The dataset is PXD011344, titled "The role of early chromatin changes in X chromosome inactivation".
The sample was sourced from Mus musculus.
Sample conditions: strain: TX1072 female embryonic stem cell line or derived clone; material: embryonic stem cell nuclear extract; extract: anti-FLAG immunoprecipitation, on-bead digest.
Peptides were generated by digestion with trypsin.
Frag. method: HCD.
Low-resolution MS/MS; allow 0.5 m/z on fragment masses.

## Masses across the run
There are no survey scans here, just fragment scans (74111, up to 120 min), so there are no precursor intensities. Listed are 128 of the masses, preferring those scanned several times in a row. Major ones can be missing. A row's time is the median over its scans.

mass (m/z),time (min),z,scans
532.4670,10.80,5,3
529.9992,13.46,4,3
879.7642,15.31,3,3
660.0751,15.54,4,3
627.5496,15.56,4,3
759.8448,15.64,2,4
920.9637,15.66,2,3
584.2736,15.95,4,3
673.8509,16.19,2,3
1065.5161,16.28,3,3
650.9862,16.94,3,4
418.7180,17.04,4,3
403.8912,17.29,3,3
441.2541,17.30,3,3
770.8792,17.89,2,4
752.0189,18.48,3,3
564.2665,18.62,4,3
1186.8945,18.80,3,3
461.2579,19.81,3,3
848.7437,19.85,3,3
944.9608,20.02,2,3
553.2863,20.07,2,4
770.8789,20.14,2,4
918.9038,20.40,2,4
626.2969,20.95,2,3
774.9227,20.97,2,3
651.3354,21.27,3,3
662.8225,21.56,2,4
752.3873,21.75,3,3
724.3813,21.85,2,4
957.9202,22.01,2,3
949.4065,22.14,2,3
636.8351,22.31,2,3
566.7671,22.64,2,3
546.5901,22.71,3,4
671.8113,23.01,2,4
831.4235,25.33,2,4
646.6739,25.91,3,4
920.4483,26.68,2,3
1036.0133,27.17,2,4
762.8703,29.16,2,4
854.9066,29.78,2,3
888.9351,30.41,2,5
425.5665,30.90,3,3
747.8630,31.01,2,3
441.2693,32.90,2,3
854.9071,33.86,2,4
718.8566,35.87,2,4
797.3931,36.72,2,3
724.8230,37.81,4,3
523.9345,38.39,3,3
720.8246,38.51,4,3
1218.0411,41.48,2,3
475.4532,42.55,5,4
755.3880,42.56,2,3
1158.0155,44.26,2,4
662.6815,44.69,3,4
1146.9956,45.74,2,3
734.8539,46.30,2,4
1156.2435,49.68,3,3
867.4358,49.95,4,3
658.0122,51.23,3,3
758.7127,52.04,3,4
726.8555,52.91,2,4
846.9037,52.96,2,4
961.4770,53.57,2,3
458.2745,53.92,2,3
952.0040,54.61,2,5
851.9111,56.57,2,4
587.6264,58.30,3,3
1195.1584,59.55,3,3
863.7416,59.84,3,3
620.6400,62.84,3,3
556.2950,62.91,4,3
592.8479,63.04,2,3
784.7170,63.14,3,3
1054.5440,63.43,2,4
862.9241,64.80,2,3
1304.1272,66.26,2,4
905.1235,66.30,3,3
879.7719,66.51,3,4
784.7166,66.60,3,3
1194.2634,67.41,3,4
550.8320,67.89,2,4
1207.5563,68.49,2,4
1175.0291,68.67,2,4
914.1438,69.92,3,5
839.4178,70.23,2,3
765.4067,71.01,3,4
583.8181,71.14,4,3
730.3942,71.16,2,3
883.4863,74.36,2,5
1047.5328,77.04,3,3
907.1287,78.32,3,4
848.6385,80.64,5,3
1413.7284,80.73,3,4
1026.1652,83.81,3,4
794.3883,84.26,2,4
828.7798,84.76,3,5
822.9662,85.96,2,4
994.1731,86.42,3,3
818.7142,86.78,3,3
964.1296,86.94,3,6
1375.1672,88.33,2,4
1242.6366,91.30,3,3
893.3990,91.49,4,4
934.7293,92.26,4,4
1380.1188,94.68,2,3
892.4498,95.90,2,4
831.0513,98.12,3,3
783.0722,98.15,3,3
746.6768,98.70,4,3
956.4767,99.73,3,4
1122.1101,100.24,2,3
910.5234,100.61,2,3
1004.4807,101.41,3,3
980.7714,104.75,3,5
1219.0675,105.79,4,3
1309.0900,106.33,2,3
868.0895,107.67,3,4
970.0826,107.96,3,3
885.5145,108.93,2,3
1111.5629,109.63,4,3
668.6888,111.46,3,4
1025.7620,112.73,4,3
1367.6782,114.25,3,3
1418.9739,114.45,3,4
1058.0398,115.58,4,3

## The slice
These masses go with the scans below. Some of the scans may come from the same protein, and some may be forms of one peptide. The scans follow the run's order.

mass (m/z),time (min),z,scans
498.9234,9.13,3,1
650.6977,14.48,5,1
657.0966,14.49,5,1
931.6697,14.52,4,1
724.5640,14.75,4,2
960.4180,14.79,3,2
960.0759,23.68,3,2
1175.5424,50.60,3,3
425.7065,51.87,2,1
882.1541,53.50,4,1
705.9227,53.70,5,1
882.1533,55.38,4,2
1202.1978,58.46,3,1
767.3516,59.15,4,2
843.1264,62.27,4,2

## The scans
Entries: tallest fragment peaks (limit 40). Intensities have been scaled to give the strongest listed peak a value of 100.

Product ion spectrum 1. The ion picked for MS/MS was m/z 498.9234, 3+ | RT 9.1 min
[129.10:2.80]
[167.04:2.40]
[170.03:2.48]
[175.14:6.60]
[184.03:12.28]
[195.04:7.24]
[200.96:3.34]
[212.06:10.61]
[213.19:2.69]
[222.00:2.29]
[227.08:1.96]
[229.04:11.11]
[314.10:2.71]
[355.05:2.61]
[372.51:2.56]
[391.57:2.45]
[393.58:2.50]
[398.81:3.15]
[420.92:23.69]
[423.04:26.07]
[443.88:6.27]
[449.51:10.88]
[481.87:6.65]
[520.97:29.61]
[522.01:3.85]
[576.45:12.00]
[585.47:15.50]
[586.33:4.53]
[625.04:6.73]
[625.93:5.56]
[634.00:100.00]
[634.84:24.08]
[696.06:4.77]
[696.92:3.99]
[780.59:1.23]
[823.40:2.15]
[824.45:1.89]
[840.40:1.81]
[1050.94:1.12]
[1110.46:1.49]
Candidate: NNPESLPQHFRR
Estimated confidence: 99%
Peak identities: y1 (175.14), a2 (200.96), b2-NH3 (212.06), b2 (229.04), y2-NH3 (314.10), y6++ (420.92), y10+++ (423.04), y8++ (520.97), y9-H2O++ (576.45), y9++ (585.47), y10-H2O++ (625.04), y10++ (634.00), y6-NH3 (823.40), y6 (840.40)

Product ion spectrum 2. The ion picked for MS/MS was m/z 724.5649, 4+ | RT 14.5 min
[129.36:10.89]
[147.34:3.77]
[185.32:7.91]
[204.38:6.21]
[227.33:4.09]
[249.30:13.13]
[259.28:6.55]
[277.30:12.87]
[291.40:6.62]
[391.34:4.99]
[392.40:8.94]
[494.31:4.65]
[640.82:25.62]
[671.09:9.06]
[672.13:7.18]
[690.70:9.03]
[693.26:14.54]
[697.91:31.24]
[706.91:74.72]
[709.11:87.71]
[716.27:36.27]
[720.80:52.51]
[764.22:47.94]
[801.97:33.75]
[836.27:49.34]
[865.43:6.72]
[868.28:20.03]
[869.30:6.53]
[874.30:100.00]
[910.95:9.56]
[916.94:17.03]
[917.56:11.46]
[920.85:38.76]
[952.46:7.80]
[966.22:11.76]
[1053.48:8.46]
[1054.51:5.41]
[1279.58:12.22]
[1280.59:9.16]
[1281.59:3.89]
Candidate: M(ox)ENCLGDSRHEAEKPETSENTETSGK
Estimated confidence: 99%
Peak identities: y1-H2O (129.36), y1 (147.34), y2 (204.38), a2 (249.30), b2-H2O (259.28), b2 (277.30), y3 (291.40), b3 (391.34), y4 (392.40), b4 (494.31), y8 (865.43), y25+++ (916.94), y9 (952.46), y10 (1053.48), y10 iso1 (1054.51), y12 (1279.58), y12 iso1 (1280.59)

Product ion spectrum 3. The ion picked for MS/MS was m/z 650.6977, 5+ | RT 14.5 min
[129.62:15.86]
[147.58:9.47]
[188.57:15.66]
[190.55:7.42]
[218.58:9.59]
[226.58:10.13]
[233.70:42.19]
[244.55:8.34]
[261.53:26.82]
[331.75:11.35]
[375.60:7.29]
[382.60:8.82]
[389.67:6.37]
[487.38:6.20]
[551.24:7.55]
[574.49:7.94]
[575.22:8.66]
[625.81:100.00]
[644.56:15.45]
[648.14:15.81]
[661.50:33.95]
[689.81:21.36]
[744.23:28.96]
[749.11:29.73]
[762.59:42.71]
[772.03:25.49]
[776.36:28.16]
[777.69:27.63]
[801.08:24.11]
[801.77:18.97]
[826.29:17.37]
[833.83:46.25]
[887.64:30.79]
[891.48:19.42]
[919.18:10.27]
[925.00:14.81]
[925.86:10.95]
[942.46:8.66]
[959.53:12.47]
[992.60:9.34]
Candidate: MENCLGDSRHEAEKPETSENTETSGKIEK
Estimated confidence: 90%
Peak identities: y5 (574.49), y6 (661.50), y20+++ (749.11), y7 (762.59), b14++ or y21+++ (801.08), y8 (891.48), y25+++ (925.00), y26+++ (959.53), y9 (992.60)

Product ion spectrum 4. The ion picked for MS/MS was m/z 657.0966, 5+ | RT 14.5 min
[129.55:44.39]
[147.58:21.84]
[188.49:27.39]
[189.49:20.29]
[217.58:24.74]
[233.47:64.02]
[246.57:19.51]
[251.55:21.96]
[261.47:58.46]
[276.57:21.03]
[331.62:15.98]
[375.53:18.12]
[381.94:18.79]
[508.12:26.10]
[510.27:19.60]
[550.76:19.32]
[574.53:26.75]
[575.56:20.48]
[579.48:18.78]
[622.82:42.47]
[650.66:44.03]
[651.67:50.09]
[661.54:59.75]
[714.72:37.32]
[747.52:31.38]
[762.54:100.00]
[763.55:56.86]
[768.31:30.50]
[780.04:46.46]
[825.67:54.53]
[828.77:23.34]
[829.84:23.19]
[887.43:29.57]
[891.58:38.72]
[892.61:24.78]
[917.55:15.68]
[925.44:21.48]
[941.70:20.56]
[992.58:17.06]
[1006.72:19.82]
Candidate: MENC(diox)LGDSRHEAEKPETSENTETSGKIEK
Estimated confidence: 35%
Peak identities: y7++ (381.94), b4 (510.27), y15+++ (550.76), y5 (574.53), y6 (661.54), y7 (762.54), y7 iso1 (763.55), y15++ (825.67), y24+++ (887.43), y8 (891.58), y8 iso1 (892.61), y9 (992.58)

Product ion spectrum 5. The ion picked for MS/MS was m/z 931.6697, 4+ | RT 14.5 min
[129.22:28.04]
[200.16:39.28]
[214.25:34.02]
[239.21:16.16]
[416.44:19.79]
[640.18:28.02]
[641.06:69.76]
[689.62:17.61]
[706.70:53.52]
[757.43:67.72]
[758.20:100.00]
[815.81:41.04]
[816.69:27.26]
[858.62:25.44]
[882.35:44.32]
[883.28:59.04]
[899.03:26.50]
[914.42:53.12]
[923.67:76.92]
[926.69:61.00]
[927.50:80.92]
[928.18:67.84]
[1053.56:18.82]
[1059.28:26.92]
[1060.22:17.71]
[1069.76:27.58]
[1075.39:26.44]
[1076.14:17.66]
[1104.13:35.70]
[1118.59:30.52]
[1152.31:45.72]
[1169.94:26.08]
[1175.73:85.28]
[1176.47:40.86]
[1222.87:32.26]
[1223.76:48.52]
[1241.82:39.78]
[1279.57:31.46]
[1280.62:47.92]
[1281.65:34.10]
Candidate: AQATESQKMENCLGDSRHEAEKPETSENTETSGK selected as M+1
Estimated confidence: 60%
Peak identities: y1-H2O (129.22), b2 (200.16), y12++ (640.18), y19+++ (706.70), b22+++ (815.81), y10 (1053.56), y19++ (1059.28), b22++ (1222.87), y12 (1279.57)

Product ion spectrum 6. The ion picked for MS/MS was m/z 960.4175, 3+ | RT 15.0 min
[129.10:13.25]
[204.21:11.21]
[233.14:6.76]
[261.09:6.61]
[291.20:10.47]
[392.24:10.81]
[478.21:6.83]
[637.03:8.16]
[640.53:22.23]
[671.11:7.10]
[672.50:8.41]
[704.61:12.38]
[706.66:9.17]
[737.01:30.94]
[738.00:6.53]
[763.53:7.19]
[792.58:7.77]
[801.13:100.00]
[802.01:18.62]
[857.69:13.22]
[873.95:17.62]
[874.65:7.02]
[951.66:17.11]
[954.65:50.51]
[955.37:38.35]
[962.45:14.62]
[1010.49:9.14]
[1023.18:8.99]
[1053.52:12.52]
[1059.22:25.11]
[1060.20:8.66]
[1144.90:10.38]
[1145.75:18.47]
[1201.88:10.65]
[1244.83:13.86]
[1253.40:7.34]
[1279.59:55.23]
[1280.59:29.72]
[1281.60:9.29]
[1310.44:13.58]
Against scan 2, the neutral mass is about 16.00 Da lighter. The peaks in common include scan 2's y2, y3, y4, y10 and y12. Moved by the same mass: that scan's b2 to 261.09, b4 to 478.21.
Candidate: MENCLGDSRHEAEKPETSENTETSGK
Estimated confidence: 99%
Peak identities: y1-H2O (129.10), y2 (204.21), a2 (233.14), b2 (261.09), y3 (291.20), y4 (392.24), b4 (478.21), b11++ (637.03), y12++ (640.53), b12++ or b18+++ (672.50), y13++ (704.61), y19+++ (706.66), b13++ (737.01), b14++ (801.13), y24+++ (873.95), prec-H2O+++ (954.65), y10 (1053.52), y19++ (1059.22), y21++ (1144.90), y22++ (1201.88), b22++ (1244.83), y23++ (1253.40), y12 (1279.59), y12 iso1 (1280.59), y24++ (1310.44)

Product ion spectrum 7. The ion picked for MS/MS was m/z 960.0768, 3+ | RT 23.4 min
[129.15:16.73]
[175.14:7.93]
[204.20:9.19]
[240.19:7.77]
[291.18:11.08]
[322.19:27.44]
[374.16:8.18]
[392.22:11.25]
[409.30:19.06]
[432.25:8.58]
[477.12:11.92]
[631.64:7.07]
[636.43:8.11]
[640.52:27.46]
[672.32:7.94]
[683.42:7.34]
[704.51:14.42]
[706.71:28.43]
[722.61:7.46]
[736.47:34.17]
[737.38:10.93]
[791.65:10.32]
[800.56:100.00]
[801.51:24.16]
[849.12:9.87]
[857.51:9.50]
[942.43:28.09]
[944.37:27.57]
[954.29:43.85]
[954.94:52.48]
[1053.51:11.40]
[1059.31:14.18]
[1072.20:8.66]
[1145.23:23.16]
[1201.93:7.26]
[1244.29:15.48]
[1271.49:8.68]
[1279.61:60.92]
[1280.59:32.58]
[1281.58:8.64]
Relative to scan 2, this peptide measures about 17.02 Da lighter. Recurring here: that scan's y2, y3, y4, y10 and y12. Moved by the same mass: scan 2's b3 to 374.16, b4 to 477.12.
Candidate: M(ox)EN(-nh3)CLGDSRHEAEKPETSENTETSGK
Estimated confidence: 70%
Peak identities: y1-H2O (129.15), y2 (204.20), y3 (291.18), b3 (374.16), y4 (392.22), b4 (477.12), b11++ (636.43), y12++ (640.52), y13++ (704.51), y19+++ (706.71), b13++ or y7 (736.47), b14++ (800.56), b15++ (849.12), prec-H2O+++ (954.29), b17-H2O++ (954.94), y10 (1053.51), y19++ (1059.31), b19++ (1072.20), y21++ (1145.23), y22++ (1201.93), b22++ or y23-H2O++ (1244.29), b11 (1271.49), y12 (1279.61), y12 iso1 (1280.59)

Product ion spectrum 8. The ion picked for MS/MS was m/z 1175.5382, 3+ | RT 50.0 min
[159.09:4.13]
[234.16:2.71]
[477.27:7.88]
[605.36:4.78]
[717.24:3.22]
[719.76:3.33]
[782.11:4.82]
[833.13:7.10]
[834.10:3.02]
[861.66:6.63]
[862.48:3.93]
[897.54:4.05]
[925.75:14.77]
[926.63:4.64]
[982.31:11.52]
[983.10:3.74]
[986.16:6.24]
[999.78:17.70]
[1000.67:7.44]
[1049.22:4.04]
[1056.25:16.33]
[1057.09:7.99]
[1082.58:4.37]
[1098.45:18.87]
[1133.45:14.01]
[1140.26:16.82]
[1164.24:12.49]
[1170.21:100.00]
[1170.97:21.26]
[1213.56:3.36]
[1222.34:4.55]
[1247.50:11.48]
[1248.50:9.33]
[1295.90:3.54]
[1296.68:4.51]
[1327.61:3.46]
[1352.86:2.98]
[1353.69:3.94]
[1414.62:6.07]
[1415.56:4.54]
Candidate: RLSENNCSLDDWEIGAGHLSSSAFNSEKNESK
Estimated confidence: 90%
Peak identities: immonium W (159.09), y2 (234.16), y4 (477.27), y5 (605.36), b13++ (782.11), y15++ (833.13), y16++ (861.66), y18++ (925.75), y19++ (982.31), b18++ (999.78), b19++ (1056.25), y9 (1082.58), b11 (1247.50), b11 iso1 (1248.50), b24++ (1295.90), y12 (1327.61), b25++ (1352.86), y13 (1414.62)

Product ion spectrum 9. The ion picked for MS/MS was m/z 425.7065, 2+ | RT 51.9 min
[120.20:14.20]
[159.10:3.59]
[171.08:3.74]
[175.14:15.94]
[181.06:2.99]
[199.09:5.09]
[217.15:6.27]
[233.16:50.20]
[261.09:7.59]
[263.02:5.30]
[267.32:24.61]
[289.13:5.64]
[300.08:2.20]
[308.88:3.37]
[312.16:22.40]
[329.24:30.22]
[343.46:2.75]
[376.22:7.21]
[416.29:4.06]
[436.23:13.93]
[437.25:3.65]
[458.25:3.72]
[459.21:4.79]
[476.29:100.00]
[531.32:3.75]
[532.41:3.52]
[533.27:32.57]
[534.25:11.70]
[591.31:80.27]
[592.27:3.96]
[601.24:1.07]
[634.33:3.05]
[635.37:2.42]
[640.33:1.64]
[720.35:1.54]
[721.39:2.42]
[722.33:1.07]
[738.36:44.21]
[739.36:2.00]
Candidate: ESTPFNR
Estimated confidence: 99%
Peak identities: immonium F (120.20), y1 (175.14), b2-H2O (199.09), b2 (217.15), y4++ (267.32), y2 (289.13), b3-H2O (300.08), y3 (436.23), y3 iso1 (437.25), y4 (533.27), y4 iso1 (534.25), y5 (634.33), y6 (721.39), y6 iso1 (722.33)

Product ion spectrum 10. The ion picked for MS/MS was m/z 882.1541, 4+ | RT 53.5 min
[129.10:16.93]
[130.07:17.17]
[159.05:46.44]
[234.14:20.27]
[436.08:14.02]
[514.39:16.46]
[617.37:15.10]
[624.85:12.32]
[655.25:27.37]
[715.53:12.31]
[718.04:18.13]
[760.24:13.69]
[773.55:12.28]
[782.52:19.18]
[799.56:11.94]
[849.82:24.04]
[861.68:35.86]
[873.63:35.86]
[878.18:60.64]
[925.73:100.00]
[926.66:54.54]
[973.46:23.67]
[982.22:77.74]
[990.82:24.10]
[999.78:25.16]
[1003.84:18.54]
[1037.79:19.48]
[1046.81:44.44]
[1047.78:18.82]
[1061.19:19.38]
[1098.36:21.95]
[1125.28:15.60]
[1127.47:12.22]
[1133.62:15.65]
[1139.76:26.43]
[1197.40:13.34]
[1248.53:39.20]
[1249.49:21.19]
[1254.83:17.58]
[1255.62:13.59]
Candidate: RLSENN(deam)CSLDDWEIGAGHLSSSAFNSEKNESK
Estimated confidence: 50%
Not ruled out: RLSEN(deam)NCSLDDWEIGAGHLSSSAFNSEKNESK 35%
Same sequence; the site is what is uncertain.
Peak identities for the leading candidate: a1 or y1-H2O (129.10), y1-NH3 (130.07), immonium W (159.05), y2 (234.14), y18+++ (617.37), b11++ (624.85), y19+++ (655.25), b6 (715.53), b12++ (718.04), y21+++ (760.24), b13++ (782.52), y16++ (861.68), y18++ (925.73), y19++ (982.22), b18++ (999.78), y20++ (1046.81), b30+++ (1098.36), b31+++ (1127.47), b10 (1133.62), y21++ (1139.76), y22++ (1197.40), b11 (1248.53), b11 iso1 (1249.49), y23++ (1254.83)

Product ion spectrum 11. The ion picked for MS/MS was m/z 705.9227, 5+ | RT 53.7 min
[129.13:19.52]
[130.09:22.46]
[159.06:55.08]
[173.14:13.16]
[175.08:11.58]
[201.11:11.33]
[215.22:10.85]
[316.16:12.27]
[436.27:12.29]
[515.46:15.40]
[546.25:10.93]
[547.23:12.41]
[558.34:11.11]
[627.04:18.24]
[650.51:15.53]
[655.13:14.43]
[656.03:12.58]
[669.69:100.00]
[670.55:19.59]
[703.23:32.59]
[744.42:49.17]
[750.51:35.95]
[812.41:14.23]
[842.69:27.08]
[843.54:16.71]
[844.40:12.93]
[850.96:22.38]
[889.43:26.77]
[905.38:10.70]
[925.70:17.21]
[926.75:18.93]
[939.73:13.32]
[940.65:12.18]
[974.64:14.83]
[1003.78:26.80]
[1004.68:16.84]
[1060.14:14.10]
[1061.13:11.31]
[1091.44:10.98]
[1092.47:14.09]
Candidate: LSEN(deam)NCSLDDWEIGAGHLSSSAFNSEKNESKR
Estimated confidence: 20%
Not ruled out: LSENN(deam)CSLDDWEIGAGHLSSSAFNSEKNESKR 20%; LSENNCSLDDWEIGAGHLSSSAFNSEKN(deam)ESKR 20%; LSENNCSLDDWEIGAGHLSSSAFN(deam)SEKNESKR 10%
Same sequence; the site is what is uncertain.
Peak identities for the leading candidate: immonium W (159.06), a2 (173.14), y1 (175.08), b2 (201.11), y9++ (546.25), y18+++ (650.51), y19+++ (669.69), y6-NH3 or y21-H2O+++ (744.42), y21+++ (750.51), y15++ (842.69), y25+++ (926.75), y17++ (939.73), y19++ (1003.78), y20++ (1060.14), y9 (1091.44), b10 (1092.47)

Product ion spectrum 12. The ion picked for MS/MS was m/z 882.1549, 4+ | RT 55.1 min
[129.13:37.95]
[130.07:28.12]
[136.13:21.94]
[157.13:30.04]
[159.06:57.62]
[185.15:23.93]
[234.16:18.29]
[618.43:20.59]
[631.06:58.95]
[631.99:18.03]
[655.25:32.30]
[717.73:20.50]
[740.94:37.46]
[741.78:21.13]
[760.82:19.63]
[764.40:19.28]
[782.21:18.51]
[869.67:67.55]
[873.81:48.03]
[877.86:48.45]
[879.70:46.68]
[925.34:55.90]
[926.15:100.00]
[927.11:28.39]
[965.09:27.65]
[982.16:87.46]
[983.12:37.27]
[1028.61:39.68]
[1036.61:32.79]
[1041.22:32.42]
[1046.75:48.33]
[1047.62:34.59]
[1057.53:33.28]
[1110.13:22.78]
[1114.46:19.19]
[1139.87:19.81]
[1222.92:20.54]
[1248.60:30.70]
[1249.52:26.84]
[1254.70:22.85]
Candidate: RLSEN(deam)NCSLDDWEIGAGHLSSSAFNSEKNESK
Estimated confidence: 10%
Not ruled out: RLSENNCSLDDWEIGAGHLSSSAFNSEKNESK selected as M+1 10%; RLSENN(deam)CSLDDWEIGAGHLSSSAFNSEKNESK 10%; R(cit)LSENNCSLDDWEIGAGHLSSSAFNSEKNESK 5%
Peak identities for the leading candidate: a1 or y1-H2O (129.13), immonium W (159.06), y2 (234.16), y19+++ (655.25), b12++ (717.73), y14++ (764.40), b13++ (782.21), prec-H2O++++ (877.86), y18++ (925.34), y19++ (982.16), y20++ (1046.75), y29+++ (1057.53), y21++ (1139.87), b23++ (1222.92), b11 (1248.60), b11 iso1 (1249.52), y23++ (1254.70)

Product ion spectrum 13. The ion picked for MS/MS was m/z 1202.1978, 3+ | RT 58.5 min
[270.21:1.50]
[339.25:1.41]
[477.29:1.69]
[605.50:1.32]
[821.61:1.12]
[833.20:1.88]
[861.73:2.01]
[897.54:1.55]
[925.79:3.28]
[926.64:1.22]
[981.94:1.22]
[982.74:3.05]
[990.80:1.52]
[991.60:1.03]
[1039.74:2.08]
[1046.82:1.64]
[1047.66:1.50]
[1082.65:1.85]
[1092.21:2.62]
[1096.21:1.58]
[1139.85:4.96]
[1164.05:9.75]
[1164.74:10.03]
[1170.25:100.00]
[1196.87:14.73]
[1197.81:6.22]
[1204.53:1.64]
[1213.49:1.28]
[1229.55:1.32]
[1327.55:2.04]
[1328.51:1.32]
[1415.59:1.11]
Against scan 8, this peptide measures about 79.98 Da heavier. Shared peaks include scan 8's y16++ and y18++. Moved by the same mass, divided by the ion's charge: scan 8's b18++ to 1039.74.
Candidate: RLS(ph)ENNCSLDDWEIGAGHLSSSAFNSEKNESK
Estimated confidence: 75%
Not ruled out: RLSENNCS(ph)LDDWEIGAGHLSSSAFNSEKNESK 20%
Same sequence; the site is what is uncertain.
Peak identities for the leading candidate: b3-H3PO4 (339.25), y16++ (861.73), y18++ (925.79), b18++ (1039.74), b30-H3PO4+++ (1092.21), b11-H3PO4 (1229.55)

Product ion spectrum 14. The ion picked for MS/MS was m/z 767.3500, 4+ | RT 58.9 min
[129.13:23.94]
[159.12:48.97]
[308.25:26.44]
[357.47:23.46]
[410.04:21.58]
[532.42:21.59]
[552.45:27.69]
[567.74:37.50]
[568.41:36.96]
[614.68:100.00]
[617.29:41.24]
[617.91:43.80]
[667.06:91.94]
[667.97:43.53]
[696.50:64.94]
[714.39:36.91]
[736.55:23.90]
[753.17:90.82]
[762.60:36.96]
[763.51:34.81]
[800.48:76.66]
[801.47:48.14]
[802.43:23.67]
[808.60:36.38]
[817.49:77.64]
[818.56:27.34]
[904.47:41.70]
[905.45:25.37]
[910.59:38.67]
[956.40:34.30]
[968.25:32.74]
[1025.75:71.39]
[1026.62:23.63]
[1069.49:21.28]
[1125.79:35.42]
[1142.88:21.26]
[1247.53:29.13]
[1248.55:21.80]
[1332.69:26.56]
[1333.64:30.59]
Compared with scan 8, the neutral mass is about 458.22 Da lighter. Recurring here: scan 8's b11. Moved by the same mass, divided by the ion's charge: that scan's y13 to 956.40 (y9 here), y18++ to 696.50 (y14++ here), y19++ to 753.17 (y15++ here).
Candidate: RLSENNCSLDDWEIGAGHLSSSAFNSEK
Estimated confidence: 90%
Peak identities: a1 or y1-H2O (129.13), immonium W (159.12), y14++ (696.50), b6 (714.39), y15++ (753.17), y16++ (817.49), b8 (904.47), b8 iso1 (905.45), y17++ (910.59), y9 (956.40), y18++ (968.25), y19++ (1025.75), y10 (1069.49), y21++ (1125.79), b21++ (1142.88), b11 (1247.53), b11 iso1 (1248.55)

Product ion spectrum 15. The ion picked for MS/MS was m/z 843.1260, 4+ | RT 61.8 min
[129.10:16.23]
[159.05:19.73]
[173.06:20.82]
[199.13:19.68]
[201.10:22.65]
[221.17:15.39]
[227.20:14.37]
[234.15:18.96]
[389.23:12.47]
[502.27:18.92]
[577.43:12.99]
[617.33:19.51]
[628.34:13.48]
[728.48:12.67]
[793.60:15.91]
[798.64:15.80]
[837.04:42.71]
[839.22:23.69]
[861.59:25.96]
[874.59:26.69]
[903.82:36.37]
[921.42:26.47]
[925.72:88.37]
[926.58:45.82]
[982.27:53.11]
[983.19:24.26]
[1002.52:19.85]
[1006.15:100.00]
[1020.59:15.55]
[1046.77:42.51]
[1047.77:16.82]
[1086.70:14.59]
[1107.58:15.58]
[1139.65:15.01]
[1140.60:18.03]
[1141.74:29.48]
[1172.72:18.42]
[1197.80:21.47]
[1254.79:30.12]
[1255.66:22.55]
Candidate: LSEN(deam)NCSLDDWEIGAGHLSSSAFNSEKNESK
Estimated confidence: 30%
Not ruled out: LSENN(deam)CSLDDWEIGAGHLSSSAFNSEKNESK 25%; LSENNCSLDDWEIGAGHLSSSAFNSEKN(deam)ESK 15%; LSENNCSLDDWEIGAGHLSSSAFN(deam)SEKNESK 10%
Same sequence; the site is what is uncertain.
Peak identities for the leading candidate: y1-H2O (129.10), immonium W (159.05), a2 (173.06), b2 (201.10), y2 (234.15), y10++ (577.43), y18+++ (617.33), y22+++ (798.64), y23+++ (837.04), y16++ (861.59), y24+++ (874.59), y25+++ (903.82), y18++ (925.72), y19++ (982.27), y20++ (1046.77), y21++ (1139.65), y23++ (1254.79)

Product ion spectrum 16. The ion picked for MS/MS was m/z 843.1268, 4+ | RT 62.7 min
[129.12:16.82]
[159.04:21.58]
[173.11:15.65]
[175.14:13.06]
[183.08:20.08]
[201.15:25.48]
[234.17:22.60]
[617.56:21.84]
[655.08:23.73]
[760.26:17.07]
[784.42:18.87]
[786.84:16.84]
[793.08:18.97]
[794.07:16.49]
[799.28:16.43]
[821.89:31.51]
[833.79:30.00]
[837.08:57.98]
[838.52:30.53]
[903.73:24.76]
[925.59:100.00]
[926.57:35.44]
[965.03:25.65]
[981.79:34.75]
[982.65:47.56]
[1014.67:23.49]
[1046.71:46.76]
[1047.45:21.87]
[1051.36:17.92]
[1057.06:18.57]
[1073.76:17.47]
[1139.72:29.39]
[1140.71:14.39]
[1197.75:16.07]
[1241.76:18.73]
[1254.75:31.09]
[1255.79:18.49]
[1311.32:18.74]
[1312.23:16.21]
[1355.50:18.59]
Candidate: LSENNCSLDDWEIGAGHLSSSAFN(deam)SEKNESK
Estimated confidence: 30%
Not ruled out: LSENNCSLDDWEIGAGHLSSSAFNSEKN(deam)ESK 25%; LSEN(deam)NCSLDDWEIGAGHLSSSAFNSEKNESK 10%; LSENN(deam)CSLDDWEIGAGHLSSSAFNSEKNESK 10%
Same sequence; the site is what is uncertain.
Peak identities for the leading candidate: y1-H2O (129.12), immonium W (159.04), b2-H2O (183.08), b2 (201.15), y2 (234.17), y15++ (833.79), y23+++ (837.08), y19++ (982.65), y20++ (1047.45), y22++ (1197.75), y11 (1241.76), y23++ (1254.75), y25++ (1355.50)

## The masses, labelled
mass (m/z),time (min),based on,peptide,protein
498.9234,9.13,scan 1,NNPESLPQHFRR,Lima1
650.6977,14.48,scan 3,MENCLGDSRHEAEKPETSENTETSGKIEK,Lima1
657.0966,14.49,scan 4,MENC(diox)LGDSRHEAEKPETSENTETSGKIEK (only a guess),"Lima1, if the peptide is right"
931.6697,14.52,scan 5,AQATESQKMENCLGDSRHEAEKPETSENTETSGK selected as M+1 (uncertain),"Lima1, if the peptide is right"
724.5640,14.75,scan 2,M(ox)ENCLGDSRHEAEKPETSENTETSGK,Lima1
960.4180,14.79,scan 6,MENCLGDSRHEAEKPETSENTETSGK,Lima1
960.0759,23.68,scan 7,M(ox)EN(-nh3)CLGDSRHEAEKPETSENTETSGK (uncertain),"Lima1, if the peptide is right"
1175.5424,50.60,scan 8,RLSENNCSLDDWEIGAGHLSSSAFNSEKNESK,Lima1
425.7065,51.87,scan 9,ESTPFNR,Lima1
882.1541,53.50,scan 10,RLSENN(deam)CSLDDWEIGAGHLSSSAFNSEKNESK (site uncertain),Lima1
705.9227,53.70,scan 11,LSEN(deam)NCSLDDWEIGAGHLSSSAFNSEKNESKR (only a guess),"Lima1, if the peptide is right"
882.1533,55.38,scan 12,RLSEN(deam)NCSLDDWEIGAGHLSSSAFNSEKNESK (only a guess),"Lima1, if the peptide is right"
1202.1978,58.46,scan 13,RLS(ph)ENNCSLDDWEIGAGHLSSSAFNSEKNESK (site uncertain),Lima1
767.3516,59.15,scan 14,RLSENNCSLDDWEIGAGHLSSSAFNSEK,Lima1
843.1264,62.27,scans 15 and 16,LSEN(deam)NCSLDDWEIGAGHLSSSAFNSEKNESK (only a guess),"Lima1, if the peptide is right"

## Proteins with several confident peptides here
- Scans 1, 2, 3, 6, 8, 9, 10, 13 and 14: 6 peptides of LIM domain and actin-binding protein 1 (Lima1, Q9ERG0). These scans cover residues 2-8, 55-66, 161-189 and 223-254 of its 753 residues. Scans 4, 5, 7, 11, 12, 15 and 16 may belong here too.